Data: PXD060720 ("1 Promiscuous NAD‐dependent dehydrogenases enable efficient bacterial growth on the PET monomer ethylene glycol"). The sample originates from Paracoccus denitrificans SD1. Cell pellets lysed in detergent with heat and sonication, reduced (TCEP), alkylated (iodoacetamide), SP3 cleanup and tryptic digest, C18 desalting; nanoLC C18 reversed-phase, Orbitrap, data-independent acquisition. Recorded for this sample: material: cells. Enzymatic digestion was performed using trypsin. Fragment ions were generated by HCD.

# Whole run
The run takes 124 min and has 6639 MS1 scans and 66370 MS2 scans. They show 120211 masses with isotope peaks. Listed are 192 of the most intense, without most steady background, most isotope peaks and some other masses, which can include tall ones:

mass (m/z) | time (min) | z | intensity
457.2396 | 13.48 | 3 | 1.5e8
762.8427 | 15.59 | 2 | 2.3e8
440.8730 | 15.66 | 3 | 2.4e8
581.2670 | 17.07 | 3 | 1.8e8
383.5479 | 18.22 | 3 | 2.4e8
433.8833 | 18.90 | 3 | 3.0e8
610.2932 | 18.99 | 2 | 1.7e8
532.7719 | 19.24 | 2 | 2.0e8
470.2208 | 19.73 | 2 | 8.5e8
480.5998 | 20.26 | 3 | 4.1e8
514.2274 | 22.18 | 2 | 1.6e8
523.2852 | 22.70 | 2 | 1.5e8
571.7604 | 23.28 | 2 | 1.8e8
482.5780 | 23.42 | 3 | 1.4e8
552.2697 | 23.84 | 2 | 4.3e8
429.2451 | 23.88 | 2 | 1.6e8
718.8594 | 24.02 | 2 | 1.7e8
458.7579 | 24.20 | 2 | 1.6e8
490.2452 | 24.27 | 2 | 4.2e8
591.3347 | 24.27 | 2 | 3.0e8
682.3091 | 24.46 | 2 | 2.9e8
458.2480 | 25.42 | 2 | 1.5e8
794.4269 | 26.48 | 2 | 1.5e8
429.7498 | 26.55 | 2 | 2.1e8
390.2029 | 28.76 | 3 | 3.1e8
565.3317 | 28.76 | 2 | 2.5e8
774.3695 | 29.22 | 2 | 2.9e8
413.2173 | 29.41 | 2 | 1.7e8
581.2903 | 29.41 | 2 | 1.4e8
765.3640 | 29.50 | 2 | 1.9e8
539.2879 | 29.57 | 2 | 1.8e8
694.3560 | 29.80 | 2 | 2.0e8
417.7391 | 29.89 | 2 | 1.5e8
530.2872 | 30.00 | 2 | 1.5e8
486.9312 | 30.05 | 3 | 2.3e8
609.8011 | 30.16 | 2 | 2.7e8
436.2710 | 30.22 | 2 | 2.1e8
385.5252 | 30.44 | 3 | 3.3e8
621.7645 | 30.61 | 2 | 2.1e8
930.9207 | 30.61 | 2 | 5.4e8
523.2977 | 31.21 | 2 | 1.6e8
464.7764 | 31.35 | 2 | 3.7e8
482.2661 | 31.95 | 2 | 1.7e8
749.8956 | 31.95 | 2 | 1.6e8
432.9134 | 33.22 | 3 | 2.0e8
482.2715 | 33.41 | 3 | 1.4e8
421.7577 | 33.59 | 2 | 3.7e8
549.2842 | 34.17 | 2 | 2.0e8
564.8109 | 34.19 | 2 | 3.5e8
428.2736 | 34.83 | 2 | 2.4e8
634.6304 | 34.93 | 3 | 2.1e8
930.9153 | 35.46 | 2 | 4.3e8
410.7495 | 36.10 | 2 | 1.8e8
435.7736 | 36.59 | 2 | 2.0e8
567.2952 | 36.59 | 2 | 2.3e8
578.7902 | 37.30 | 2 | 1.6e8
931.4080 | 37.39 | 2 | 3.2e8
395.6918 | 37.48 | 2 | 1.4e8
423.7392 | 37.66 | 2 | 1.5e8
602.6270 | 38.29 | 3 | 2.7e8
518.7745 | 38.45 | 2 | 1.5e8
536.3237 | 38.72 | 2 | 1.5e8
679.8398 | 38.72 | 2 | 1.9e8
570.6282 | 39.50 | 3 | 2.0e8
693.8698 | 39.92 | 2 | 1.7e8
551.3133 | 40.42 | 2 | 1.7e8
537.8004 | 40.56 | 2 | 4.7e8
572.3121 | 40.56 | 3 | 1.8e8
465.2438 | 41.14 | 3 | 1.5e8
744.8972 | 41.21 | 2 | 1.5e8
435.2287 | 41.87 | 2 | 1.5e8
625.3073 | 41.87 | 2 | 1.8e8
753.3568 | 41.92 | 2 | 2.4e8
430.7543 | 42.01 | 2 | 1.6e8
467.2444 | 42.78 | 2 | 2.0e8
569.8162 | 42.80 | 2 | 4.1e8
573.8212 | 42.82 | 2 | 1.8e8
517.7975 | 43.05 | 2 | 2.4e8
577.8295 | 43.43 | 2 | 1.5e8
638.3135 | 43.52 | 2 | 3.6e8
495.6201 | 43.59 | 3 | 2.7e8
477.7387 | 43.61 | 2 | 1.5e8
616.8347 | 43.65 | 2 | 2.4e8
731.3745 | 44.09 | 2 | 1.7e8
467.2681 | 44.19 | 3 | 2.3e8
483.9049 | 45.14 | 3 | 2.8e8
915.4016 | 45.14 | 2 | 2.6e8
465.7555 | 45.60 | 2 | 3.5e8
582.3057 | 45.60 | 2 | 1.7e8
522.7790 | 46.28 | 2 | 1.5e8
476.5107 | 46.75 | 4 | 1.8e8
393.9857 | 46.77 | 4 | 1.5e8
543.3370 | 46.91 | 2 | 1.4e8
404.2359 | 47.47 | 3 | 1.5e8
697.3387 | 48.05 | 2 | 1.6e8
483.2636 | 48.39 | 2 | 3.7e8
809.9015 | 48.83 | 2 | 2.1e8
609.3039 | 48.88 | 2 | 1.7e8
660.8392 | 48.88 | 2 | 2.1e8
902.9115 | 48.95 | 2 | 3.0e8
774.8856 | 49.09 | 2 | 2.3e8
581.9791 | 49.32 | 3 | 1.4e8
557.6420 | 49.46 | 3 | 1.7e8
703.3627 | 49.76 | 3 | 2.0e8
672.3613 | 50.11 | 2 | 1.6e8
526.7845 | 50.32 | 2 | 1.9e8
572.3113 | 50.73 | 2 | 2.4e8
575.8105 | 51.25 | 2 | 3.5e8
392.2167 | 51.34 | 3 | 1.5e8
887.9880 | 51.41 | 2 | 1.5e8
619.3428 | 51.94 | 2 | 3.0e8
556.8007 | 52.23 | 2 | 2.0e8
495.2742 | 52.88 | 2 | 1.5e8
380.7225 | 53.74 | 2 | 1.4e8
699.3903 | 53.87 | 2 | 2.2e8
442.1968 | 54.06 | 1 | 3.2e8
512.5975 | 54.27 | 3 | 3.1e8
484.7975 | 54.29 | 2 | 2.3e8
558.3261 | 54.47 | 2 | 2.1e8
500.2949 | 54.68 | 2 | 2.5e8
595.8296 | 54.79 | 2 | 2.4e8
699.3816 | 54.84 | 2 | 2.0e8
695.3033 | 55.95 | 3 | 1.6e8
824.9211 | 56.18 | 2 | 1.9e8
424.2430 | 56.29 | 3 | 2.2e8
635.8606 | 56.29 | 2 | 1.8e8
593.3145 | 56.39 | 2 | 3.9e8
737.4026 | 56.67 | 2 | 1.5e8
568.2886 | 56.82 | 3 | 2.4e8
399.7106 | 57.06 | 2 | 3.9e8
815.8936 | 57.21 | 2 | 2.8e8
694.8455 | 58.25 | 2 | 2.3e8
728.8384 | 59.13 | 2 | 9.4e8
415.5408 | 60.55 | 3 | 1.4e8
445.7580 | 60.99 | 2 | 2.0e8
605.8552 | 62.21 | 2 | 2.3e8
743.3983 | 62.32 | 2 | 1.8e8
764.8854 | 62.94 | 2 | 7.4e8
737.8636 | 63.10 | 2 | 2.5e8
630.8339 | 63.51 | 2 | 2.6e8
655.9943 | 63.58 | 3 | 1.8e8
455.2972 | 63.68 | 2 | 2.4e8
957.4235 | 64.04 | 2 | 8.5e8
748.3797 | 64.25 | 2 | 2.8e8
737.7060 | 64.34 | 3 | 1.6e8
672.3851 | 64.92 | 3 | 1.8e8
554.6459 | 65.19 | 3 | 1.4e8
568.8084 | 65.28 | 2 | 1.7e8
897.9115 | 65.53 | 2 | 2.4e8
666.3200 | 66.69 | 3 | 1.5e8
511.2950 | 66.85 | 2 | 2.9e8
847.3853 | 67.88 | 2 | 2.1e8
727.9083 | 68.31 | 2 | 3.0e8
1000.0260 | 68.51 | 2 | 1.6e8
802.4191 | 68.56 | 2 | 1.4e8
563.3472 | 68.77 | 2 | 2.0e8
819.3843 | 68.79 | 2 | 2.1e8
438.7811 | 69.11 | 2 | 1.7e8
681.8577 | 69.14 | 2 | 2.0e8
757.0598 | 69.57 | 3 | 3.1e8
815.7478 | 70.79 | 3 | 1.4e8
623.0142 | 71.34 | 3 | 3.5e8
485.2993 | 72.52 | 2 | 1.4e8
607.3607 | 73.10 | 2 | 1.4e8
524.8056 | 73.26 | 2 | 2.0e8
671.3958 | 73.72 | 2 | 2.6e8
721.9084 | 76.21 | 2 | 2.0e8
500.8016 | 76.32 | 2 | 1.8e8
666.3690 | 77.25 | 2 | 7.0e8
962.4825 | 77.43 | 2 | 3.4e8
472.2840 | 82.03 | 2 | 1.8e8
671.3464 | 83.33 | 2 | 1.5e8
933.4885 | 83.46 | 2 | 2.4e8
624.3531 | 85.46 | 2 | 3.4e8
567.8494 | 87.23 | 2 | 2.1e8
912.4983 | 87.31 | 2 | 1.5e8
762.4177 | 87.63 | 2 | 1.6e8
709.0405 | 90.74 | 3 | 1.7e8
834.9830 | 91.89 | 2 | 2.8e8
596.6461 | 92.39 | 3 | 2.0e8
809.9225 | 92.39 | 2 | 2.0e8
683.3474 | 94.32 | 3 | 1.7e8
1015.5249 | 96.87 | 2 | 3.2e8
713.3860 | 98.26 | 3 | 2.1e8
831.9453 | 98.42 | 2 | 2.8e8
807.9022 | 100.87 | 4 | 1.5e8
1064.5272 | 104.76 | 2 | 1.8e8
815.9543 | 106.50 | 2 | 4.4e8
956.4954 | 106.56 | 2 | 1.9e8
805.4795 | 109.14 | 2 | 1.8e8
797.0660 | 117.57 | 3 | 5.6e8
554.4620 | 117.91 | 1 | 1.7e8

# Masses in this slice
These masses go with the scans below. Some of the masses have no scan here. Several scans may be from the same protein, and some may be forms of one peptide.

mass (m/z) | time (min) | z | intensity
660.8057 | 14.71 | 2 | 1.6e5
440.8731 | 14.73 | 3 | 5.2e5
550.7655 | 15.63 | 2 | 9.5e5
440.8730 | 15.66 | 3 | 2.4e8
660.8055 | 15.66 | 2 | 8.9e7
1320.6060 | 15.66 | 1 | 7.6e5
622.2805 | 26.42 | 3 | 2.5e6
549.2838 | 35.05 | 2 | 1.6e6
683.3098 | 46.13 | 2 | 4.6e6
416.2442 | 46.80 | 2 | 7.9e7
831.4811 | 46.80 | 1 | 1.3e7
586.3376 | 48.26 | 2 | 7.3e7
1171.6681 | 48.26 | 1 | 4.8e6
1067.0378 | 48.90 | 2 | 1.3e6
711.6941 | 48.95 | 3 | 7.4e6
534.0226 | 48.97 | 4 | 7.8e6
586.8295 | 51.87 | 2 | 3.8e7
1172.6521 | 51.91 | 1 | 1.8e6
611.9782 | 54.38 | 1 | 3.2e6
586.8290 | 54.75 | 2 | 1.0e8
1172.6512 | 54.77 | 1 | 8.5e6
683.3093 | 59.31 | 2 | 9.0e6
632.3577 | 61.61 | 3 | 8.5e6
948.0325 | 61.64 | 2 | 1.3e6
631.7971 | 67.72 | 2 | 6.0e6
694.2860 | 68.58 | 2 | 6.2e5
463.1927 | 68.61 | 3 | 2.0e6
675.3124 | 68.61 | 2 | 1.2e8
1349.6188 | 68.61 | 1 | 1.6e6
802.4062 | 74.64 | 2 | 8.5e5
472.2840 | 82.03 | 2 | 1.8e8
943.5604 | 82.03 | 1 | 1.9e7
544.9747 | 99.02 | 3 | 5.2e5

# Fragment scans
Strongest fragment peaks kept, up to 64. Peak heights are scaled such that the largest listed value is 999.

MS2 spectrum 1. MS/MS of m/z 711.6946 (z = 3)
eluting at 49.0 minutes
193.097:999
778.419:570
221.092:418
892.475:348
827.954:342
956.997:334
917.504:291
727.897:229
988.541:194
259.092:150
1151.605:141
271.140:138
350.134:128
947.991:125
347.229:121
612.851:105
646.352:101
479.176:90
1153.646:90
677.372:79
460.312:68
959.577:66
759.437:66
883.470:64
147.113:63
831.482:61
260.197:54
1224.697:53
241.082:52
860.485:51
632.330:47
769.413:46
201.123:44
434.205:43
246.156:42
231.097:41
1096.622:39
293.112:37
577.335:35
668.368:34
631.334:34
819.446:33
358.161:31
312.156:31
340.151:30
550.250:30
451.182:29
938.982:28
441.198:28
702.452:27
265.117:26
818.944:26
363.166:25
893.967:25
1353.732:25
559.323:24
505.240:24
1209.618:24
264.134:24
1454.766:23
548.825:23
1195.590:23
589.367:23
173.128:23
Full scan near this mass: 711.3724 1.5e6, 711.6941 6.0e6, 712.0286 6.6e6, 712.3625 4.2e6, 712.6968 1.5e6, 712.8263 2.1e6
Marked peaks: y(1) (147.113), y(2) (260.197), y(3) (347.229), y(4) (460.312), y(7) (831.482), y(8) (959.577), y(9) 2+ (548.825), y(10) 2+ (577.335), y(11) (1224.697), y(11) 2+ (612.851), y(12) (1353.732), y(12) 2+ (677.372), y(13) 2+ (727.897), y(14) 2+ (778.419), y(15) 2+ (827.954), y(16) 2+ (892.475), y(17) 2+ (956.997), b(2) (221.092), b(3) (350.134), b(4) (479.176), y(12)-H2O 2+ (668.368), y(14)-H2O 2+ (769.413), y(15)-H2O 2+ (818.944), y(15)-NH3 2+ (819.446), y(16)-H2O 2+ (883.470), y(17)-H2O 2+ (947.991), a(2) (193.097), a(4) (451.182), internal VT-CO (173.128), internal VT (201.123), internal TE (231.097), internal EE-H2O (241.082), internal EE (259.092), internal YE-CO (265.117), internal YE (293.112), internal EEV-H2O (340.151), internal EEV (358.161)
Candidate peptides: {"GYEEVTTEAGHKELEISLK": "very high, 99%"}
Another precursor seems to contribute: AAQYAGTLSAIEAR [z=2] - y(2) (246.156), b(3) (271.140), b(4) (434.205), b(5) (505.240), y(5) (559.323), y(6) (646.352), y(7) (759.437), y(8) (860.485), y(9) (917.504), y(10) (988.541), y(11) (1151.605)

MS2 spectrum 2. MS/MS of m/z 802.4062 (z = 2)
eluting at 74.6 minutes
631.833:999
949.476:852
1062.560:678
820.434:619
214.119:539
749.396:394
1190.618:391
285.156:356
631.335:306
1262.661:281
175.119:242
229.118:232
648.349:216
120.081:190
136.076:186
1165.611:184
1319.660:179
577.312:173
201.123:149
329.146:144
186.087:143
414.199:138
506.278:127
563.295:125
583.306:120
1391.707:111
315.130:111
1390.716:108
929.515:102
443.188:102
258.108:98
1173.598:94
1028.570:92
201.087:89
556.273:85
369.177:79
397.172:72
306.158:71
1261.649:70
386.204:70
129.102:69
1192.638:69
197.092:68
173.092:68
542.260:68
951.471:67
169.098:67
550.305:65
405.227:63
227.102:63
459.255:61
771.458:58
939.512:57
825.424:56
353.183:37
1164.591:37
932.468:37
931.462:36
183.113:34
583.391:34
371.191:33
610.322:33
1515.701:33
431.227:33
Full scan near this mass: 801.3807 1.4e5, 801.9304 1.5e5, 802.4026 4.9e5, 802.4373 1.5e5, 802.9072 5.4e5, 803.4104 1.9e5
Marked peaks: no assignments
Candidate peptides: none found

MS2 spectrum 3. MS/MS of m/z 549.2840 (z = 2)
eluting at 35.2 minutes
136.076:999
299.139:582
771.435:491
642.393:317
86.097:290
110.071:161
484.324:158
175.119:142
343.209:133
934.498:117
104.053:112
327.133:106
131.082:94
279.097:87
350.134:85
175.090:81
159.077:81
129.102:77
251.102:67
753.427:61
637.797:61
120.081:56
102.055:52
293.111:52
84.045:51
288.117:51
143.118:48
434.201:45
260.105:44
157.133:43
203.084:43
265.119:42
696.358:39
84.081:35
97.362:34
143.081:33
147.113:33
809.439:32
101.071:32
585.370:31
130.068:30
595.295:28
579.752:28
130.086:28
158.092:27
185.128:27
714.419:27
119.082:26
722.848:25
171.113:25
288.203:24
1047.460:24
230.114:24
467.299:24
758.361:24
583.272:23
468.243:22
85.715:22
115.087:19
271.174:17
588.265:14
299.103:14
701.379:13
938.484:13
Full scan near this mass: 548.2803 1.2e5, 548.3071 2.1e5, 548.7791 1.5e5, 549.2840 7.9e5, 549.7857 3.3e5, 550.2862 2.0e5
Marked peaks: y(1) (175.119), y(2) (288.203), y(4) (484.324), y(5) (585.370), y(6) (642.393), y(7) (771.435), y(8) (934.498), b(2) (327.133), y(1)-NH3 (158.092), y(2)-NH3 (271.174), y(4)-NH3 (467.299), y(7)-H2O (753.427), a(2) (299.139), internal GT-CO (131.082), internal GT (159.077), internal YE-CO (265.119), internal EGT (288.117), internal YE (293.111), internal YEG (350.134), imm(E-H2O) (84.045), imm(L/I) (86.097), imm(E) (102.055), imm(Y) (136.076)
Candidate peptides: {"YYEGTPVIR": "very high, 99%"}

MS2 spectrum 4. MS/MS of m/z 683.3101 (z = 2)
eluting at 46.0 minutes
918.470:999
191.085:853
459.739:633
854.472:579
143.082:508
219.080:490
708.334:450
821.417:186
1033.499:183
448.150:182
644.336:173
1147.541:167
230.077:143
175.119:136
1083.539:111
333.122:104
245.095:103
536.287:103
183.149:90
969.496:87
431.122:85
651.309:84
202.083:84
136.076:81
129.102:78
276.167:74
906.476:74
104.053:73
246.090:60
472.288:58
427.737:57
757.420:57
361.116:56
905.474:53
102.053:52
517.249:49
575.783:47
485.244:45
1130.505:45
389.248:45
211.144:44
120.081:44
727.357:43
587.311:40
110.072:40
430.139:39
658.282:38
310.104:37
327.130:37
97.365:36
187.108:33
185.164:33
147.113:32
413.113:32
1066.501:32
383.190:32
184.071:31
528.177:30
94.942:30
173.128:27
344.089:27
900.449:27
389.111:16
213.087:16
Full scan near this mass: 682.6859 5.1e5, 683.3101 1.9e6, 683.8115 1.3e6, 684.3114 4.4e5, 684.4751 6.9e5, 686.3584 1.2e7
Marked peaks: y(1) (175.119), y(2) (276.167), y(3) (389.248), y(4) (536.287), y(5) (651.309), y(6) (708.334), y(7) (821.417), y(8) (918.470), y(8) 2+ (459.739), y(9) (1033.499), y(9) 2+ (517.249), y(10) (1147.541), b(2) (219.080), b(3) (333.122), b(4) (448.150), b(6) (658.282), y(4)-CH4SO (472.288), y(5)-CH4SO (587.311), y(6)-CH4SO (644.336), y(7)-CH4SO (757.420), y(8)-CH4SO (854.472), y(8)-CH4SO 2+ (427.737), y(9)-CH4SO (969.496), y(10)-CH4SO (1083.539), y(10)-NH3 (1130.505), b(4)-H2O (430.139), b(4)-NH3 (431.122), b(5)-NH3 (528.177), a(2) (191.085), internal PL-CO (183.149), internal ND-CO (202.083), internal PL (211.144), internal DP (213.087), internal ND (230.077), internal MN (246.090), internal NDP (327.130), internal MND (361.116), internal DPLG (383.190), imm(M) (104.053)
Candidate peptides: {"SMNDPLGDM[Oxidation]LTR": "very high, 99%"}

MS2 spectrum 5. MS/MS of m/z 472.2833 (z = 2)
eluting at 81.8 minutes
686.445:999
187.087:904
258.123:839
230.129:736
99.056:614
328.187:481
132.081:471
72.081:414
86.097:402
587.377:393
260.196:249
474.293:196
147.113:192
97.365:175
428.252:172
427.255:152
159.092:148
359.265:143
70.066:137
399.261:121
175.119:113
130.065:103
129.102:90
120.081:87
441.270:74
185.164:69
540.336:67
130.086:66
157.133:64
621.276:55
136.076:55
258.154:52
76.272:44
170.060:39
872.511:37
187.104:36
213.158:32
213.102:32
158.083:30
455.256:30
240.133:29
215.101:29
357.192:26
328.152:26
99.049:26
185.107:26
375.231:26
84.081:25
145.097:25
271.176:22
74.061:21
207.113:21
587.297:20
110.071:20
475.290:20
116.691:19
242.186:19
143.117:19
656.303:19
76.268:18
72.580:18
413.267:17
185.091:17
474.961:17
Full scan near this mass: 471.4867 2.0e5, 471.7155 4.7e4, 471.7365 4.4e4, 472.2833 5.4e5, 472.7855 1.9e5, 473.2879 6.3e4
Marked peaks: y(1) (147.113), y(2) (260.196), y(3) (359.265), y(4) (474.293), y(5) (587.377), y(6) (686.445), b(2) (258.123), b(3) (357.192), y(1)-H2O (129.102), y(1)-NH3 (130.086), y(2)-H2O (242.186), y(7)-NH3 2+ (428.252), a(2) (230.129), internal VL-CO (185.164), internal VL (213.158), internal DV (215.101), internal VLD (328.187), internal VLDV (427.255), internal LDVL (441.270), imm(V) (72.081), imm(K-NH3) (84.081), imm(L/I) (86.097), imm(W) (159.092)
Candidate peptides: {"AWVLDVLK": "very high, 99%"}

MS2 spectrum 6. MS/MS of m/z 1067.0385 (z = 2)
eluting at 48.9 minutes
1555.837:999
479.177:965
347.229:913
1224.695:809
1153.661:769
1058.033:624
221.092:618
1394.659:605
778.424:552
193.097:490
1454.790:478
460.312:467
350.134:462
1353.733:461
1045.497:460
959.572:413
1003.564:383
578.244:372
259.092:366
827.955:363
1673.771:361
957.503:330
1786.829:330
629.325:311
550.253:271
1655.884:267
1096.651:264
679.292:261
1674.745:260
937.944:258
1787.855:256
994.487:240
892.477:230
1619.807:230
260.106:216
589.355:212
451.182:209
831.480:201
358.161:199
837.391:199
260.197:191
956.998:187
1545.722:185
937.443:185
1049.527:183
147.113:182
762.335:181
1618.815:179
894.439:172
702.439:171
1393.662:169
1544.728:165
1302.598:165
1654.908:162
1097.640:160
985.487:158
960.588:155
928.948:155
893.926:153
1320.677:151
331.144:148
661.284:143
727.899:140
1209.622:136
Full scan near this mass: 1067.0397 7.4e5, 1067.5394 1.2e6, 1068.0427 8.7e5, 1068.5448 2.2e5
Same neutral mass as scan 1, in a different charge state and at about the same time. The peaks in common include scan 1's y(8), y(11), y(12), y(13) 2+, y(14) 2+, y(15) 2+, y(16) 2+ and y(17) 2+.
Marked peaks: y(1) (147.113), y(2) (260.197), y(3) (347.229), y(4) (460.312), y(5) (589.355), y(6) (702.439), y(7) (831.480), y(8) (959.572), y(10) (1153.661), y(11) (1224.695), y(12) (1353.733), y(13) (1454.790), y(13) 2+ (727.899), y(14) (1555.837), y(14) 2+ (778.424), y(15) (1654.908), y(15) 2+ (827.955), y(16) 2+ (892.477), y(17) 2+ (956.998), b(2) (221.092), b(3) (350.134), b(4) (479.177), b(5) (578.244), b(6) (679.292), b(12) (1302.598), b(14) (1544.728), b(15) (1673.771), b(15) 2+ (837.391), b(16) (1786.829), b(16) 2+ (893.926), b(17) 2+ (937.443), b(6)-H2O (661.284), b(7)-H2O (762.335), b(18)-NH3 2+ (985.487), a(2) (193.097), a(4) (451.182), a(5) (550.253), precursor-H2O 2+ (1058.033), internal EE (259.092), internal EEV (358.161), b(17) 2+ isotope (937.944), y(17) 2+ isotope (957.503), b(14) isotope (1545.722)
Candidate peptides: {"GYEEVTTEAGHKELEISLK": "very high, 99%"}

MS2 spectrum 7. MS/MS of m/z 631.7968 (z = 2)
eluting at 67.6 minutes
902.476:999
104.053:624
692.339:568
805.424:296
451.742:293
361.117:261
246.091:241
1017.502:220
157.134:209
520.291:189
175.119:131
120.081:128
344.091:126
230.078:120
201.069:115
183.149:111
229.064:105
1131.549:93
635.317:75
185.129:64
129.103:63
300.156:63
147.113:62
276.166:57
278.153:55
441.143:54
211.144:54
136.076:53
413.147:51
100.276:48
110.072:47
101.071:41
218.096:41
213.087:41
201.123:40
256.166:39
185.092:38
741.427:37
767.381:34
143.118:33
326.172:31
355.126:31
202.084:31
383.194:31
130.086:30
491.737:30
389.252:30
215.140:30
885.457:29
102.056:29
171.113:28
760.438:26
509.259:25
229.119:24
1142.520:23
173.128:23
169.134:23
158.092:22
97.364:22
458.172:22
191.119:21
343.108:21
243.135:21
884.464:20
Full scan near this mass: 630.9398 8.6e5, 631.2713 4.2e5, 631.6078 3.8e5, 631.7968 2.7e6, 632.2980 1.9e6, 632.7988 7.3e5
Against scan 4, this peptide measures about 103.03 Da lighter. Shared peaks include scan 4's y(1), y(2) and y(3).
Marked peaks: y(1) (175.119), y(2) (276.166), y(3) (389.252), y(4) (520.291), y(5) (635.317), y(6) (692.339), y(7) (805.424), y(8) (902.476), y(8) 2+ (451.742), y(9) (1017.502), y(9) 2+ (509.259), y(10) (1131.549), b(2) (246.091), b(3) (361.117), b(4) (458.172), y(1)-NH3 (158.092), y(8)-H2O (884.464), y(8)-NH3 (885.457), b(2)-NH3 (229.064), b(3)-H2O (343.108), b(3)-NH3 (344.091), b(4)-NH3 (441.143), a(2) (218.096), internal LG-CO (143.118), internal LG (171.113), internal PL-CO (183.149), internal DP-CO (185.092), internal ND-CO (202.084), internal PL (211.144), internal DP (213.087), internal LT (215.140), internal ND (230.078), internal DPL (326.172), internal DPLG (383.194), imm(M) (104.053)
Candidate peptides: {"MNDPLGDMLTR": "very high, 99%"}

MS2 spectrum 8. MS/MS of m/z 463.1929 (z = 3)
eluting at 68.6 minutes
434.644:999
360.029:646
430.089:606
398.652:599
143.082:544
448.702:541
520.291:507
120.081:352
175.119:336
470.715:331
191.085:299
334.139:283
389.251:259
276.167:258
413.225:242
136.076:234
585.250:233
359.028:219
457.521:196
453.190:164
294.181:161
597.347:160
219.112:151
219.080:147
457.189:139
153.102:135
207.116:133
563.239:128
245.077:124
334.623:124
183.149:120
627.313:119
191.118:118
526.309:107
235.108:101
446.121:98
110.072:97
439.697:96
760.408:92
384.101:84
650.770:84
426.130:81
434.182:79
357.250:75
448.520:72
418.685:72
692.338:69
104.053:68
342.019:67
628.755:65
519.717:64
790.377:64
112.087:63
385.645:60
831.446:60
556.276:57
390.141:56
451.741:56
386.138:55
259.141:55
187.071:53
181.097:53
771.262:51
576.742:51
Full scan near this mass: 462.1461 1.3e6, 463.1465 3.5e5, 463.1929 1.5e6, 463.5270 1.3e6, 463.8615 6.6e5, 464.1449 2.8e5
Relative to scan 4, the neutral mass is about 21.95 Da heavier. The peaks in common include that scan's b(2), y(1), y(2) and y(3).
Marked peaks: y(1) (175.119), y(2) (276.167), y(3) (389.251), y(4) (520.291), y(6) (692.338), y(8) 2+ (451.741), y(10) 2+ (585.250), y(11) 2+ (650.770), y(11) 3+ (434.182), b(2) (219.080), y(2)-NH3 (259.141), y(9)-NH3 2+ (519.717), y(10)-NH3 2+ (576.742), a(2) (191.085), precursor-H2O 3+ (457.189), precursor-NH3 3+ (457.521), internal PLGDML (627.313), imm(M) (104.053), imm(R-NH3) (112.087)
Candidate peptides: {"SMNDPLGDMLTR + a calcium ion in place of two protons (+37.947 Da) (site open)": "high, 90%"}

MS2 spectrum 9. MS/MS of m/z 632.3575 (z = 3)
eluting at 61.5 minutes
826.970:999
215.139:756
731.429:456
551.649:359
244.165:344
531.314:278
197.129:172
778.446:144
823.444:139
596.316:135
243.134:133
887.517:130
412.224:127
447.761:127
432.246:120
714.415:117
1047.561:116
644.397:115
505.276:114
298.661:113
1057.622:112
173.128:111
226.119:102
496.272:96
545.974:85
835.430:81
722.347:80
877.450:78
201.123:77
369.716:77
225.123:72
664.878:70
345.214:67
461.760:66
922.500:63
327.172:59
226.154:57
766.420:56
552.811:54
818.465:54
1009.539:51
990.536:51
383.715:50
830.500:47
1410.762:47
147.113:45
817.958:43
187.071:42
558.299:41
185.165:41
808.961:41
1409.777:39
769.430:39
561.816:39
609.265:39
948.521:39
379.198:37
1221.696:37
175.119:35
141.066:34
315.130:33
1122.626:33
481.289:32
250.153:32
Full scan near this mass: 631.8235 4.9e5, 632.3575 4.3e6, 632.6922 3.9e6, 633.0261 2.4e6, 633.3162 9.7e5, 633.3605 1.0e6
Marked peaks: y(1) (147.113), y(2) (244.165), y(3) (345.214), y(4) (432.246), y(5) (531.314), y(6) (644.397), y(7) (731.429), y(8) (830.500), y(9) (887.517), y(11) (1057.622), y(13) 2+ (664.878), y(14) 2+ (714.415), y(15) 2+ (778.446), y(16) 2+ (826.970), y(16) 3+ (551.649), b(2) (243.134), y(2)-H2O (226.154), y(16)-H2O 2+ (817.958), b(2)-H2O (225.123), b(8)-H2O (877.450), b(9)-H2O (990.536), b(10)-H2O (1047.561), a(2) (215.139), internal SI-CO (173.128), internal SI (201.123), internal PQ (226.119), internal PQVR (481.289), internal PQVRN[Deamidated] (596.316), y(16)-H2O 2+ isotope (818.465)
Candidate peptides: {"ELPQVRN[Deamidated]GLGVSIVSTPK": "very high, 98%"}

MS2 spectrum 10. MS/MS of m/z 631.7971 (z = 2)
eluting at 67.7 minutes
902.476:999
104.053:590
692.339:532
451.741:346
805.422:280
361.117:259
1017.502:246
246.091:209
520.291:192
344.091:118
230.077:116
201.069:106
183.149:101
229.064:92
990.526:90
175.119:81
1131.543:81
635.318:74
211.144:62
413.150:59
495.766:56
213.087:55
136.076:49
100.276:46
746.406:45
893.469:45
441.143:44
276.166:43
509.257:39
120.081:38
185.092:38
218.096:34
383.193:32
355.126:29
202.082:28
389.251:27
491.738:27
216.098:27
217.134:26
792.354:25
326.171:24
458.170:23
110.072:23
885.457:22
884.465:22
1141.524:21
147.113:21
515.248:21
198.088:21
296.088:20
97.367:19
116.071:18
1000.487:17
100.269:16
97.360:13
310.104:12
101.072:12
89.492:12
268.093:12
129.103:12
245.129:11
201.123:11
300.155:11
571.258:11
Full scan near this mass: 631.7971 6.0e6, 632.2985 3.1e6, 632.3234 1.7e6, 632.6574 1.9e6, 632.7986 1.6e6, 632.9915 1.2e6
The same precursor as scan 7 and at about the same time. Recurring here: scan 7's y(5), y(6), y(7), y(8), y(8) 2+, y(9), y(9) 2+ and y(10).
Marked peaks: y(1) (175.119), y(2) (276.166), y(3) (389.251), y(4) (520.291), y(5) (635.318), y(6) (692.339), y(7) (805.422), y(8) (902.476), y(8) 2+ (451.741), y(9) (1017.502), y(9) 2+ (509.257), y(10) (1131.543), b(2) (246.091), b(3) (361.117), b(4) (458.170), b(5) (571.258), y(8)-H2O (884.465), y(8)-NH3 (885.457), b(2)-NH3 (229.064), b(3)-NH3 (344.091), b(4)-NH3 (441.143), a(2) (218.096), internal PL-CO (183.149), internal DP-CO (185.092), internal ND-CO (202.082), internal PL (211.144), internal DP (213.087), internal ND (230.077), internal ML (245.129), internal DPL (326.171), internal DPLG (383.193), imm(M) (104.053)
Candidate peptides: {"MNDPLGDMLTR": "very high, 99%"}

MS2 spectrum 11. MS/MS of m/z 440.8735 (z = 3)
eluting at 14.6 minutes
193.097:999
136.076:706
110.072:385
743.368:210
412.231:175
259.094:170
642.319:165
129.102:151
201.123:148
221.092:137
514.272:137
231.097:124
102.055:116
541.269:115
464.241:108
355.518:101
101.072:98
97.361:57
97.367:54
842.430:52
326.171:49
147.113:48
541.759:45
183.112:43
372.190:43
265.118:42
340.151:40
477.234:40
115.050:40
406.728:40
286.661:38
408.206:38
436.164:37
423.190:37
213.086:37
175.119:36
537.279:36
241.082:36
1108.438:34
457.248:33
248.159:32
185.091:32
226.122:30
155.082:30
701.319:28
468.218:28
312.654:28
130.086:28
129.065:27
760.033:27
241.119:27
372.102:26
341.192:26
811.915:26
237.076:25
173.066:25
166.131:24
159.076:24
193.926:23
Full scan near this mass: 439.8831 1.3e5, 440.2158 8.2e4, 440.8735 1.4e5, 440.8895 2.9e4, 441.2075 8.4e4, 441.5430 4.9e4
Against scan 1, the neutral mass is about 812.46 Da lighter. The peaks in common include scan 1's b(2) and y(1). Shifted by that mass, divided by the ion's charge: that scan's y(11) to 412.231 (y(4) here), y(12) to 541.269 (y(5) here), y(14) 2+ to 372.190 (y(7) 2+ here).
Marked peaks: y(1) (147.113), y(3) (341.192), y(4) (412.231), y(5) (541.269), y(6) (642.319), y(7) (743.368), y(7) 2+ (372.190), y(8) (842.430), b(2) (221.092), y(1)-H2O (129.102), y(1)-NH3 (130.086), y(6)-H2O 2+ (312.654), y(9)-H2O 2+ (477.234), y(10)-H2O 2+ (541.759), a(2) (193.097), internal AG-CO (101.072), internal AG (129.065), internal VT-H2O (183.112), internal VT (201.123), internal TE-H2O (213.086), internal TE (231.097), internal EE-H2O (241.082), internal EE (259.094), imm(E) (102.055), imm(H) (110.072), imm(Y) (136.076)
Candidate peptides: {"GYEEVTTEAGHK": "very high, 99%"}

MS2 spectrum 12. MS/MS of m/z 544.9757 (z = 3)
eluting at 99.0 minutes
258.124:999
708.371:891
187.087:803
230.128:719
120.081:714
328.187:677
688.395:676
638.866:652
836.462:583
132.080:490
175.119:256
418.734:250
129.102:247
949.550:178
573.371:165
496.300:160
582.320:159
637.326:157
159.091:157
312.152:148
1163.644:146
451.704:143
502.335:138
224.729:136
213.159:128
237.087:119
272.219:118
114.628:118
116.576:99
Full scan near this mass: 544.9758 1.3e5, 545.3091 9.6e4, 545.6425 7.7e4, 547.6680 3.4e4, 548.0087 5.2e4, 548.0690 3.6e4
Compared with scan 5, this peptide measures about 689.35 Da heavier. Shared peaks include scan 5's b(2). Shifted by that mass: that scan's y(1) to 836.462 (y(7) here), y(2) to 949.550 (y(8) here), y(4) to 1163.644 (y(10) here).
Marked peaks: y(1) (175.119), y(5) (637.326), y(6) (708.371), y(7) (836.462), y(7) 2+ (418.734), y(8) (949.550), y(10) (1163.644), y(10) 2+ (582.320), y(11) 2+ (638.866), y(12) 2+ (688.395), b(2) (258.124), a(2) (230.128), internal VL (213.159), internal VLD (328.187), imm(W) (159.091)
Candidate peptides: {"AWVLDVLKAEGYIR": "very high, 99%"}

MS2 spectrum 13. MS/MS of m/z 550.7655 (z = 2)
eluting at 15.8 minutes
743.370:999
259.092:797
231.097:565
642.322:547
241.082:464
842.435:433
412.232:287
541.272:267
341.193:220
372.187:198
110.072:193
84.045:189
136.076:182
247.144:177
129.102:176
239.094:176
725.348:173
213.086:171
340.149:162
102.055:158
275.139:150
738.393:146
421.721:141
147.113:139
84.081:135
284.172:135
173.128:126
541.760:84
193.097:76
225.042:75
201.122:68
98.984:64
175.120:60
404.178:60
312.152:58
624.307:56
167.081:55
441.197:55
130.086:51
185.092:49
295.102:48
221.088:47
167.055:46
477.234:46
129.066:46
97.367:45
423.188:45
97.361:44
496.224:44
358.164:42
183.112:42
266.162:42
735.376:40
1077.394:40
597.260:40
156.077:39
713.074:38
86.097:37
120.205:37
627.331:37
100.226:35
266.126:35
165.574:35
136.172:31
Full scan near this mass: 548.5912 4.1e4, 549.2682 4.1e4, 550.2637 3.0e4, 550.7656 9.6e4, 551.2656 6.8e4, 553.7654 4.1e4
Against scan 11, the neutral mass is about 220.08 Da lighter. Shared peaks include scan 11's y(1), y(3), y(4), y(5), y(6), y(7), y(7) 2+ and y(8).
Marked peaks: y(1) (147.113), y(2) (284.172), y(3) (341.193), y(4) (412.232), y(5) (541.272), y(6) (642.322), y(7) (743.370), y(7) 2+ (372.187), y(8) (842.435), y(8) 2+ (421.721), b(2) (259.092), b(3) (358.164), y(1)-H2O (129.102), y(1)-NH3 (130.086), y(2)-H2O (266.162), y(6)-H2O (624.307), y(9)-H2O 2+ (477.234), b(2)-H2O (241.082), b(3)-H2O (340.149), b(4)-H2O (441.197), a(1) (102.055), a(2) (231.097), precursor-H2O 2+ (541.760), internal AG (129.066), internal VT-CO (173.128), internal VT-H2O (183.112), internal VT (201.122), internal AGH (266.126), imm(E-H2O) (84.045), imm(K-NH3) (84.081), imm(H) (110.072)
Candidate peptides: {"EEVTTEAGHK": "very high, 99%"}

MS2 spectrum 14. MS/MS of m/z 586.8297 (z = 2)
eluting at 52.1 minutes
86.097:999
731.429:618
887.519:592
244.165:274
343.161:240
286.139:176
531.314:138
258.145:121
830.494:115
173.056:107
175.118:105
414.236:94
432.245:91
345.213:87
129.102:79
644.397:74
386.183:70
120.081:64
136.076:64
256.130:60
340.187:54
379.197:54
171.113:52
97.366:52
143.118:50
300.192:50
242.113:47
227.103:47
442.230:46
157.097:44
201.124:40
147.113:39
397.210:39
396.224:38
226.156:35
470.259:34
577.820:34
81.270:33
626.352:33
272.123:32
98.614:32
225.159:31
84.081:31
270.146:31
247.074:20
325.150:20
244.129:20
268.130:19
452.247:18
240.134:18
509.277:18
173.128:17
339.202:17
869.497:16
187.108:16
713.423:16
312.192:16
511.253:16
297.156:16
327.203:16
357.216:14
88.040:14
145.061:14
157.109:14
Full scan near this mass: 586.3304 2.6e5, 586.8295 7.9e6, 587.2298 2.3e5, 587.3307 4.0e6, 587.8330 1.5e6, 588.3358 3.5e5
Compared with scan 9, the neutral mass is about 722.41 Da lighter. Recurring here: that scan's y(2), y(3), y(4), y(5), y(6), y(7), y(8) and y(9).
Marked peaks: y(1) (147.113), y(2) (244.165), y(3) (345.213), y(4) (432.245), y(5) (531.314), y(6) (644.397), y(7) (731.429), y(8) (830.494), y(9) (887.519), b(2) (173.056), b(3) (286.139), b(4) (343.161), b(5) (442.230), y(1)-H2O (129.102), y(2)-H2O (226.156), y(3)-H2O (327.203), y(4)-H2O (414.236), y(7)-H2O (713.423), y(7)-H2O 2+ (357.216), b(3)-H2O (268.130), b(4)-H2O (325.150), b(6)-H2O (511.253), a(1) (88.040), a(2) (145.061), a(3) (258.145), precursor-H2O 2+ (577.820), internal GL-CO (143.118), internal GV (157.097), internal GL (171.113), internal SI-CO (173.128), internal VS (187.108), internal SI (201.124), internal GVS (244.129), internal VSI (300.192), imm(K-NH3) (84.081), imm(L/I) (86.097)
Candidate peptides: {"N[Deamidated]GLGVSIVSTPK": "very high, 99%"}

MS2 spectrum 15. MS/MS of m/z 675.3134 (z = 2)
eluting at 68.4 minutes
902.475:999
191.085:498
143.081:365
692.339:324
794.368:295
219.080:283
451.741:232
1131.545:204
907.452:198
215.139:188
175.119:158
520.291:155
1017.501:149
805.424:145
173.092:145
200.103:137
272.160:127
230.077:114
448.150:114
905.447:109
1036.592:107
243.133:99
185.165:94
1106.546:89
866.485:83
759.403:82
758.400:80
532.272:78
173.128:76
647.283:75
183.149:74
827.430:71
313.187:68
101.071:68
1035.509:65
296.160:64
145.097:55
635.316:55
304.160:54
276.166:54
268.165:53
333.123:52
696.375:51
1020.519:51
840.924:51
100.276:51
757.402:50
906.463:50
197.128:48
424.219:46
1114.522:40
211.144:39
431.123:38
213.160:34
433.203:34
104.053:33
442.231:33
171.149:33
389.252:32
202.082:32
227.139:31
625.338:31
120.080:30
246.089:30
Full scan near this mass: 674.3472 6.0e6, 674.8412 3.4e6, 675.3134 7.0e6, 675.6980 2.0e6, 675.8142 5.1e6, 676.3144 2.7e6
Compared with scan 4, this peptide measures about 15.99 Da lighter. Recurring here: scan 4's b(2), b(3), b(4), y(1), y(2) and y(3). Moved by the same mass: that scan's y(4) to 520.291, y(5) to 635.316, y(6) to 692.339, y(7) to 805.424, y(8) to 902.475.
Marked peaks: y(1) (175.119), y(2) (276.166), y(3) (389.252), y(4) (520.291), y(5) (635.316), y(6) (692.339), y(7) (805.424), y(8) (902.475), y(8) 2+ (451.741), y(9) (1017.501), y(10) (1131.545), b(2) (219.080), b(3) (333.123), b(4) (448.150), y(10)-NH3 (1114.522), b(4)-NH3 (431.123), a(2) (191.085), internal PL-CO (183.149), internal LT-H2O (197.128), internal ND-CO (202.082), internal PL (211.144), internal LT (215.139), internal ND (230.077), internal MN (246.089), internal PLG (268.165), imm(M) (104.053)
Candidate peptides: {"SMNDPLGDMLTR": "very high, 99%"}
Another precursor seems to contribute: ELAQIFDVEER [z=2] - b(2) (243.133), y(2) (304.160), y(3) (433.203), b(4) (442.231), y(4) (532.272), y(6) (794.368), y(7) (907.452), y(8) (1035.509), y(9) (1106.546)

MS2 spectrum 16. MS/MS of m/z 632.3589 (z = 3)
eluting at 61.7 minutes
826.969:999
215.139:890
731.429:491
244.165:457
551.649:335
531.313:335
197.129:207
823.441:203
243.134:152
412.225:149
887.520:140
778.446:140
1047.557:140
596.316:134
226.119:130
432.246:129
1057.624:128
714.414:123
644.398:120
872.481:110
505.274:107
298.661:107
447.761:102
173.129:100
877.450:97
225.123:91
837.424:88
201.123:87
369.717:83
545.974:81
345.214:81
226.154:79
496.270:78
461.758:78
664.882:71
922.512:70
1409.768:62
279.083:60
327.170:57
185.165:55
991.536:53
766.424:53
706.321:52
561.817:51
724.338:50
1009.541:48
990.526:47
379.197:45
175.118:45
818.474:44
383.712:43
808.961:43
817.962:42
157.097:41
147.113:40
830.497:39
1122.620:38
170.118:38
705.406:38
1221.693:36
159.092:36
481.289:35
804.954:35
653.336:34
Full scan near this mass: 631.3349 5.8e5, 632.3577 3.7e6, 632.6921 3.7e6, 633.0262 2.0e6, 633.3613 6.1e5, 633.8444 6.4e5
The same precursor as scan 9 and at about the same time. Recurring here: scan 9's y(8), y(9), y(11), y(13) 2+, y(14) 2+, y(15) 2+, y(16) 2+ and y(16) 3+.
Marked peaks: y(1) (147.113), y(2) (244.165), y(3) (345.214), y(4) (432.246), y(5) (531.313), y(6) (644.398), y(7) (731.429), y(8) (830.497), y(9) (887.520), y(11) (1057.624), y(13) 2+ (664.882), y(14) 2+ (714.414), y(15) 2+ (778.446), y(16) 2+ (826.969), y(16) 3+ (551.649), b(2) (243.134), y(2)-H2O (226.154), y(16)-H2O 2+ (817.962), b(2)-H2O (225.123), b(6)-H2O (705.406), b(8)-H2O (877.450), b(10)-H2O (1047.557), a(2) (215.139), internal GV (157.097), internal SI-CO (173.129), internal SI (201.123), internal PQ (226.119), internal PQVR (481.289), internal PQVRN[Deamidated] (596.316), internal PQVRN[Deamidated]G (653.336)
Candidate peptides: {"ELPQVRN[Deamidated]GLGVSIVSTPK": "very high, 98%"}

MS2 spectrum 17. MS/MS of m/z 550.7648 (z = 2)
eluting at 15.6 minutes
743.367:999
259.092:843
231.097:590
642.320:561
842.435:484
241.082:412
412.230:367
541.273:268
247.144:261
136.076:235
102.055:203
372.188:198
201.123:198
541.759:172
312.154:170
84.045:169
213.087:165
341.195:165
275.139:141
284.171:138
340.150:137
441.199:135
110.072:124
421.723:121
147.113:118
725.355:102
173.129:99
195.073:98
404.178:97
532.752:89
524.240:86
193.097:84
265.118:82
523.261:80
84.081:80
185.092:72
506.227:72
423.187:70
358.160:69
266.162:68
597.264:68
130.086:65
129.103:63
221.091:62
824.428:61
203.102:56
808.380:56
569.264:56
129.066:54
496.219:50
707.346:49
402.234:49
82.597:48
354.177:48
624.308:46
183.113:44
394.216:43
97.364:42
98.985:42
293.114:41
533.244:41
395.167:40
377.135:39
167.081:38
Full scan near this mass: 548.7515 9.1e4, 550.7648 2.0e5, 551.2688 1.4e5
Same precursor as scan 13 and at about the same time. The peaks in common include that scan's y(3), y(4), y(5), y(6), y(7), y(7) 2+, y(8) and y(8) 2+.
Marked peaks: y(1) (147.113), y(2) (284.171), y(3) (341.195), y(4) (412.230), y(5) (541.273), y(6) (642.320), y(7) (743.367), y(7) 2+ (372.188), y(8) (842.435), y(8) 2+ (421.723), b(2) (259.092), b(3) (358.160), y(1)-H2O (129.103), y(1)-NH3 (130.086), y(2)-H2O (266.162), y(5)-H2O (523.261), y(6)-H2O (624.308), y(7)-H2O (725.355), y(8)-H2O (824.428), b(2)-H2O (241.082), b(3)-H2O (340.150), b(4)-H2O (441.199), a(1) (102.055), a(2) (231.097), precursor-H2O 2+ (541.759), internal AG (129.066), internal VT-CO (173.129), internal VT-H2O (183.113), internal TT-H2O (185.092), internal VT (201.123), internal TT (203.102), internal EAGH (395.167), imm(E-H2O) (84.045), imm(K-NH3) (84.081), imm(H) (110.072)
Candidate peptides: {"EEVTTEAGHK": "very high, 99%"}

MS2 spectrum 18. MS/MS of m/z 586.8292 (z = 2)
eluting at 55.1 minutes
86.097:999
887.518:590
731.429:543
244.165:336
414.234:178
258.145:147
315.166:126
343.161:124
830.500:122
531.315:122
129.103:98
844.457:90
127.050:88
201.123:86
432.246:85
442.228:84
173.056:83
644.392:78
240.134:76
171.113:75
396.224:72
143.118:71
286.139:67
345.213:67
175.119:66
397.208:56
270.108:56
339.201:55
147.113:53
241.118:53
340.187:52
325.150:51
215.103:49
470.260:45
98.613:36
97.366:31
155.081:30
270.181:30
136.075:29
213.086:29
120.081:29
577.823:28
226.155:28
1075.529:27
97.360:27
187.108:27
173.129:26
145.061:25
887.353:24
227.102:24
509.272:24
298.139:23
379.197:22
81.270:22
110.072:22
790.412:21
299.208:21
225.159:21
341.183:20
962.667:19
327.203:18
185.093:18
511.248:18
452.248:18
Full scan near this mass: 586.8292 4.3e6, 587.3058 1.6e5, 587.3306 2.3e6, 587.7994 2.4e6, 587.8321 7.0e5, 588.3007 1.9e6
Same precursor as scan 14, but 3 min later. Recurring here: scan 14's y(2), y(3), y(4), y(5), y(6), y(7), y(8) and y(9).
Marked peaks: y(1) (147.113), y(2) (244.165), y(3) (345.213), y(4) (432.246), y(5) (531.315), y(6) (644.392), y(7) (731.429), y(8) (830.500), y(9) (887.518), b(2) (173.056), b(3) (286.139), b(4) (343.161), b(5) (442.228), y(1)-H2O (129.103), y(2)-H2O (226.155), y(3)-H2O (327.203), y(4)-H2O (414.234), b(4)-H2O (325.150), b(6)-H2O (511.248), a(2) (145.061), a(3) (258.145), a(4) (315.166), precursor-H2O 2+ (577.823), internal GL-CO (143.118), internal GL (171.113), internal SI-CO (173.129), internal VS (187.108), internal SI (201.123), internal LGV (270.181), imm(L/I) (86.097)
Candidate peptides: {"N[Deamidated]GLGVSIVSTPK": "very high, 99%"}

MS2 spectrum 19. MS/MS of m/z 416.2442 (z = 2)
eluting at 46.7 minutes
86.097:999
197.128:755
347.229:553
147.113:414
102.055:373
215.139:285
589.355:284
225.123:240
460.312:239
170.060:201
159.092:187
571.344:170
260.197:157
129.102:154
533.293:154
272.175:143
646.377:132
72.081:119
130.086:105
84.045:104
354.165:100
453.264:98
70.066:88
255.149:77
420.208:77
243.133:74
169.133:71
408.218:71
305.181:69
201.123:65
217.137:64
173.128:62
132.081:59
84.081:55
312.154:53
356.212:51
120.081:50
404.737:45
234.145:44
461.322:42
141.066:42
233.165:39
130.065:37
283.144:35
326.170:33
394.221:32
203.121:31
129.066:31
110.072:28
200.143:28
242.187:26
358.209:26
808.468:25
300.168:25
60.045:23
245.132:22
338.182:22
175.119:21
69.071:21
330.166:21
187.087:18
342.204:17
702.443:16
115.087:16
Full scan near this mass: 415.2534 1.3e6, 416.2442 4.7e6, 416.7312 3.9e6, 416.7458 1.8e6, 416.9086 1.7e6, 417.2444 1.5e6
Against scan 1, the neutral mass is about 1301.59 Da lighter. Shared peaks include scan 1's y(1), y(2), y(3) and y(4).
Marked peaks: y(1) (147.113), y(2) (260.197), y(3) (347.229), y(4) (460.312), y(5) (589.355), y(6) (702.443), b(2) (243.133), y(1)-H2O (129.102), y(1)-NH3 (130.086), y(2)-H2O (242.187), y(5)-H2O (571.344), b(2)-H2O (225.123), b(3)-H2O (354.165), a(1) (102.055), a(2) (215.139), internal IS-CO (173.128), internal IS (201.123), internal EIS-H2O (312.154), internal EIS (330.166), imm(S) (60.045), imm(E-H2O) (84.045), imm(K-NH3) (84.081), imm(L/I) (86.097)
Candidate peptides: {"ELEISLK": "very high, 99%"}
Another precursor seems to contribute: WLIDASK [z=2] - y(2) (234.145), b(2) (300.168), y(3) (305.181), y(4) (420.208), y(5) (533.293), y(6) (646.377)

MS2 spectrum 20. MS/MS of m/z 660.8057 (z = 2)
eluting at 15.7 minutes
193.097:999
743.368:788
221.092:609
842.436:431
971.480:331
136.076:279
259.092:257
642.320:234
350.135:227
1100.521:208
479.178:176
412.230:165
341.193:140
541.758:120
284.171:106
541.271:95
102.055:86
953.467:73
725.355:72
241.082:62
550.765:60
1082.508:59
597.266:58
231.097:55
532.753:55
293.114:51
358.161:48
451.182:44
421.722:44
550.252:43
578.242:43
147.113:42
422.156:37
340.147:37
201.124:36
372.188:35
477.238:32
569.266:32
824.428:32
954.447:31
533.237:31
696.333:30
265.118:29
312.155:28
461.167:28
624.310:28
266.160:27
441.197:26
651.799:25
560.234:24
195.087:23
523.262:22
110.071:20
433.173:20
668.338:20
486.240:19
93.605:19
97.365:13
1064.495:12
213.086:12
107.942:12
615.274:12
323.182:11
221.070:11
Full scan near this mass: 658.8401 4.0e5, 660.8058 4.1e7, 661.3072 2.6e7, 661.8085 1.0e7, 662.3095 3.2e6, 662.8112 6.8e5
Same neutral mass as scan 11, in a different charge state. Recurring here: that scan's y(1), y(3), y(4), y(5), y(6), y(7), y(7) 2+ and y(8).
Marked peaks: y(1) (147.113), y(2) (284.171), y(3) (341.193), y(4) (412.230), y(5) (541.271), y(6) (642.320), y(7) (743.368), y(7) 2+ (372.188), y(8) (842.436), y(8) 2+ (421.722), y(9) (971.480), y(9) 2+ (486.240), y(10) (1100.521), y(10) 2+ (550.765), b(2) (221.092), b(3) (350.135), b(4) (479.178), b(5) (578.242), y(2)-H2O (266.160), y(3)-H2O (323.182), y(5)-H2O (523.262), y(6)-H2O (624.310), y(7)-H2O (725.355), y(8)-H2O (824.428), y(9)-H2O (953.467), y(9)-NH3 (954.447), y(9)-H2O 2+ (477.238), y(10)-H2O (1082.508), y(10)-H2O 2+ (541.758), b(4)-H2O (461.167), b(5)-H2O (560.234), a(2) (193.097), a(4) (451.182), a(5) (550.252), precursor-H2O 2+ (651.799), internal GH (195.087), internal VT (201.124), internal TE-H2O (213.086), internal TE (231.097), internal EE-H2O (241.082), internal EE (259.092), internal YE-CO (265.118), internal YE (293.114), internal EEV (358.161), internal YEE (422.156), imm(E) (102.055), imm(H) (110.071), imm(Y) (136.076)
Candidate peptides: {"GYEEVTTEAGHK": "very high, 99%"}

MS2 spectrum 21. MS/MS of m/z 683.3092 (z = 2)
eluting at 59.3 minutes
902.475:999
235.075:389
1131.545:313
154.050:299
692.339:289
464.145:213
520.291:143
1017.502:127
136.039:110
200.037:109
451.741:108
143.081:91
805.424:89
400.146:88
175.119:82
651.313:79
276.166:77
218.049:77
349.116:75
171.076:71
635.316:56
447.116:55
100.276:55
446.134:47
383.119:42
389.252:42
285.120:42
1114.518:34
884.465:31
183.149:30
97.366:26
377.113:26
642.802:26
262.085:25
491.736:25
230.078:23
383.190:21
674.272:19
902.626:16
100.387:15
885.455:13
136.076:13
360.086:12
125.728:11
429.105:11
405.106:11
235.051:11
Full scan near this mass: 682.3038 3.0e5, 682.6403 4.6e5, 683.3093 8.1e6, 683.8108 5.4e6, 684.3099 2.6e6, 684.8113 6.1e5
The same precursor as scan 4, but 13 min later. A modification may sit on another residue here, which would move the fragments between the two sites. Recurring here: scan 4's y(1), y(2) and y(3).
Marked peaks: y(1) (175.119), y(2) (276.166), y(3) (389.252), y(4) (520.291), y(5) (635.316), y(6) (692.339), y(7) (805.424), y(8) (902.475), y(8) 2+ (451.741), y(9) (1017.502), y(10) (1131.545), b(2) (235.075), b(3) (349.116), b(4) (464.145), y(8)-H2O (884.465), y(8)-NH3 (885.455), y(10)-NH3 (1114.518), b(2)-CH4SO (171.076), b(3)-CH4SO (285.120), b(4)-CH4SO (400.146), b(4)-H2O (446.134), b(4)-NH3 (447.116), precursor-CH4SO 2+ (651.313), internal ND (230.078), internal M[Oxidation]N (262.085), internal M[Oxidation]ND (377.113), internal DPLG (383.190)
Candidate peptides: {"SM[Oxidation]NDPLGDMLTR": "very high, 99%"}

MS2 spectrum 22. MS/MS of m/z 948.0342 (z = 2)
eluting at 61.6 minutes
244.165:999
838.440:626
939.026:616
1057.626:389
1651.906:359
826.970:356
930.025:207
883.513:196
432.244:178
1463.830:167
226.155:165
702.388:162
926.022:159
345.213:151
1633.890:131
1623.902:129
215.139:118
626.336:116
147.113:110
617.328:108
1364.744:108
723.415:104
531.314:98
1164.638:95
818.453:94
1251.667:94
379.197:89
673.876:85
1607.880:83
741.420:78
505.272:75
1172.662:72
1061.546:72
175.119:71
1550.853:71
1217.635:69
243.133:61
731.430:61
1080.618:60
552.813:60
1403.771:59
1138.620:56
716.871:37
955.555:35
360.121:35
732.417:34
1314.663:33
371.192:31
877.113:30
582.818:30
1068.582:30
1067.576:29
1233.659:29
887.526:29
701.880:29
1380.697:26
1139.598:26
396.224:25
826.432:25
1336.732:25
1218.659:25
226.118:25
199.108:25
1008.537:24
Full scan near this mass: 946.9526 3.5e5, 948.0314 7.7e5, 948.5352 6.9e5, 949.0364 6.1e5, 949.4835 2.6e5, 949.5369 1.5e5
The same neutral mass as scan 16, at another charge and at about the same time. Shared peaks include that scan's y(2), y(3), y(4), y(5), y(7), y(9), y(11) and y(16) 2+.
Marked peaks: y(1) (147.113), y(2) (244.165), y(3) (345.213), y(4) (432.244), y(5) (531.314), y(7) (731.430), y(9) (887.526), y(11) (1057.626), y(12) (1172.662), y(16) 2+ (826.970), y(17) 2+ (883.513), b(2) (243.133), b(6) (723.415), b(7) (838.440), b(9) (1008.537), b(11) (1164.638), b(11) 2+ (582.818), b(12) (1251.667), b(12) 2+ (626.336), b(13) (1364.744), b(14) (1463.830), b(14) 2+ (732.417), b(15) (1550.853), b(16) (1651.906), y(2)-H2O (226.155), y(16)-NH3 2+ (818.453), b(12)-H2O (1233.659), b(12)-H2O 2+ (617.328), b(13)-H2O 2+ (673.876), b(16)-H2O (1633.890), a(2) (215.139), a(16) (1623.902), precursor-H2O 2+ (939.026), internal TP (199.108), internal PQ (226.118)
Candidate peptides: {"ELPQVRN[Deamidated]GLGVSIVSTPK": "very high, 98%"}

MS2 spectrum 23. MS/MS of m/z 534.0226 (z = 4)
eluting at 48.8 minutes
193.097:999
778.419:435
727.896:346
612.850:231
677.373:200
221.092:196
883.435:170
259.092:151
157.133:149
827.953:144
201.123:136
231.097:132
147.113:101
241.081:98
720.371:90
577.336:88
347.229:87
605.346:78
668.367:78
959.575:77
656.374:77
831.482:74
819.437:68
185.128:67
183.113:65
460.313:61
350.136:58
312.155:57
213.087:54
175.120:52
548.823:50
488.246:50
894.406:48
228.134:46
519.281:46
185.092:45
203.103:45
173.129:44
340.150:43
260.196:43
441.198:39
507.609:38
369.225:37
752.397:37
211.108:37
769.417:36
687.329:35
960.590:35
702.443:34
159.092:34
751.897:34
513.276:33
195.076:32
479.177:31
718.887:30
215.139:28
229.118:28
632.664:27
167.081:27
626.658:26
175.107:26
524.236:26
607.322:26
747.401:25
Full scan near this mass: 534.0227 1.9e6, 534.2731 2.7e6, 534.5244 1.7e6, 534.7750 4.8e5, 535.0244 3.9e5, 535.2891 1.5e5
The same neutral mass as scan 1, at another charge and at about the same time. Shared peaks include that scan's y(8), y(9) 2+, y(10) 2+, y(11) 2+, y(12) 2+, y(13) 2+, y(14) 2+ and y(15) 2+.
Marked peaks: y(1) (147.113), y(2) (260.196), y(3) (347.229), y(4) (460.313), y(6) (702.443), y(7) (831.482), y(8) (959.575), y(9) 2+ (548.823), y(10) 2+ (577.336), y(11) 2+ (612.850), y(12) 2+ (677.373), y(13) 2+ (727.896), y(14) 2+ (778.419), y(14) 3+ (519.281), y(15) 2+ (827.953), b(2) (221.092), b(3) (350.136), b(4) (479.177), y(12)-H2O 2+ (668.367), y(13)-H2O 2+ (718.887), y(14)-H2O 2+ (769.417), y(15)-NH3 2+ (819.437), a(2) (193.097), internal VT-CO (173.129), internal TT-CO (175.107), internal VT-H2O (183.113), internal TT-H2O (185.092), internal VT (201.123), internal TT (203.103), internal EV-H2O (211.108), internal TE-H2O (213.087), internal EV (229.118), internal TE (231.097), internal EE-H2O (241.081), internal EE (259.092)
Candidate peptides: {"GYEEVTTEAGHKELEISLK": "very high, 99%"}

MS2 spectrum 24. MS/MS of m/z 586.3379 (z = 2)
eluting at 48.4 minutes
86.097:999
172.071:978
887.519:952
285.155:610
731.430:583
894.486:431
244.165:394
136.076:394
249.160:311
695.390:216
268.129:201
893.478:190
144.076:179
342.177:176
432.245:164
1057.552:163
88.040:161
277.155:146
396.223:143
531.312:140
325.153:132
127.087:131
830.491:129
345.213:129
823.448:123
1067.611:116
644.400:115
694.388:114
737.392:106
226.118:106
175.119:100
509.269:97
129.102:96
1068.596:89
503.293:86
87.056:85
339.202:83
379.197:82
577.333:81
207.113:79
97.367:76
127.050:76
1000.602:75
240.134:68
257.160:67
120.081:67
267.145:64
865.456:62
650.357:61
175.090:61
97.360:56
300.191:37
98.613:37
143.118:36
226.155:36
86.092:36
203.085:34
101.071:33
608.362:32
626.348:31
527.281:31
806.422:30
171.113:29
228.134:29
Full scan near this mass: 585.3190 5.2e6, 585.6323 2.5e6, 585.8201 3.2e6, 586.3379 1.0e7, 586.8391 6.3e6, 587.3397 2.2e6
Against scan 18, this peptide measures about 0.98 Da lighter. Shared peaks include that scan's y(2), y(3), y(4), y(5), y(6), y(7), y(8) and y(9). Moved by the same mass: scan 18's b(2) to 172.071, b(3) to 285.155, b(4) to 342.177.
Marked peaks: y(2) (244.165), y(3) (345.213), y(4) (432.245), y(5) (531.312), y(6) (644.400), y(7) (731.430), y(8) (830.491), y(9) (887.519), y(10) (1000.602), b(2) (172.071), b(3) (285.155), b(4) (342.177), y(1)-H2O (129.102), y(2)-H2O (226.155), b(3)-H2O (267.145), b(3)-NH3 (268.129), b(4)-NH3 (325.153), a(1) (87.056), a(2) (144.076), a(3) (257.160), precursor-H2O 2+ (577.333), internal GL-CO (143.118), internal GL (171.113), internal GLG (228.134), internal VSI (300.191), imm(L/I) (86.097)
Candidate peptides: {"NGLGVSIVSTPK": "very high, 99%"}

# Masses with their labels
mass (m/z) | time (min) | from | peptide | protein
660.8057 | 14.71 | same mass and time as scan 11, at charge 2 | GYEEVTTEAGHK | rpsH
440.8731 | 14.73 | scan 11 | GYEEVTTEAGHK | rpsH
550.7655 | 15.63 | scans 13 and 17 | EEVTTEAGHK | rpsH
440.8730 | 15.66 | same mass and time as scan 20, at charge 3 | GYEEVTTEAGHK | rpsH
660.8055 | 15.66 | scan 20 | GYEEVTTEAGHK | rpsH
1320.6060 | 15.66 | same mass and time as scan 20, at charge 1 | GYEEVTTEAGHK | rpsH
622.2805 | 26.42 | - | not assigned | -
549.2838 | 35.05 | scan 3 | YYEGTPVIR | rpsH
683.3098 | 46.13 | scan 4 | SMNDPLGDM[Oxidation]LTR | rpsH
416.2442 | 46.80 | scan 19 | ELEISLK | rpsH
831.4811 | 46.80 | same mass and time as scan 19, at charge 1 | ELEISLK | rpsH
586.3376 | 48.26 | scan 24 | NGLGVSIVSTPK | rpsH
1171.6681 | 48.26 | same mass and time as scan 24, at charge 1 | NGLGVSIVSTPK | rpsH
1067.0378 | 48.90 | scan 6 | GYEEVTTEAGHKELEISLK | rpsH
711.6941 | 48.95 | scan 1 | GYEEVTTEAGHKELEISLK | rpsH
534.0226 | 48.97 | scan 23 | GYEEVTTEAGHKELEISLK | rpsH
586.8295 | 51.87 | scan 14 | N[Deamidated]GLGVSIVSTPK | rpsH
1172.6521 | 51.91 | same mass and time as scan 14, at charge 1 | N[Deamidated]GLGVSIVSTPK | rpsH
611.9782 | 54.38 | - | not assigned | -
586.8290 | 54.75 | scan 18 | N[Deamidated]GLGVSIVSTPK | rpsH
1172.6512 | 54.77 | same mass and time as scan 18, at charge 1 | N[Deamidated]GLGVSIVSTPK | rpsH
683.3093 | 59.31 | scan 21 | SM[Oxidation]NDPLGDMLTR | rpsH
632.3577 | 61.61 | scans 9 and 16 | ELPQVRN[Deamidated]GLGVSIVSTPK | rpsH
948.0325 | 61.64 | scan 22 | ELPQVRN[Deamidated]GLGVSIVSTPK | rpsH
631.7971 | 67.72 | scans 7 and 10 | MNDPLGDMLTR | rpsH
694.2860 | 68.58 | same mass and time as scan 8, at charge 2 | SMNDPLGDMLTR with a calcium ion in place of two protons (+37.947 Da); the site is not settled | rpsH
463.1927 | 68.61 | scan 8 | SMNDPLGDMLTR + a calcium ion in place of two protons (+37.947 Da) (site open) | rpsH
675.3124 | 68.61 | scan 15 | SMNDPLGDMLTR | rpsH
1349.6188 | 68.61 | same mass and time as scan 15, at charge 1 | SMNDPLGDMLTR | rpsH
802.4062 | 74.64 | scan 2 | not assigned | -
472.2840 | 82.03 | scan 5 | AWVLDVLK | rpsH
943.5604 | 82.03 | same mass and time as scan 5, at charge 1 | AWVLDVLK | rpsH
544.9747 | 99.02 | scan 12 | AWVLDVLKAEGYIR | rpsH

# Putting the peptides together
- Scans 1, 3, 4, 5, 6, 7, 8, 9, 10, 11, 12, 13, 14, 15, 16, 17, 18, 19, 20, 21, 22, 23 and 24: 11 peptides of Small ribosomal subunit protein uS8 (rpsH, A1B041). These scans cover residues 2-13, 34-75 and 93-110 of its 132 residues.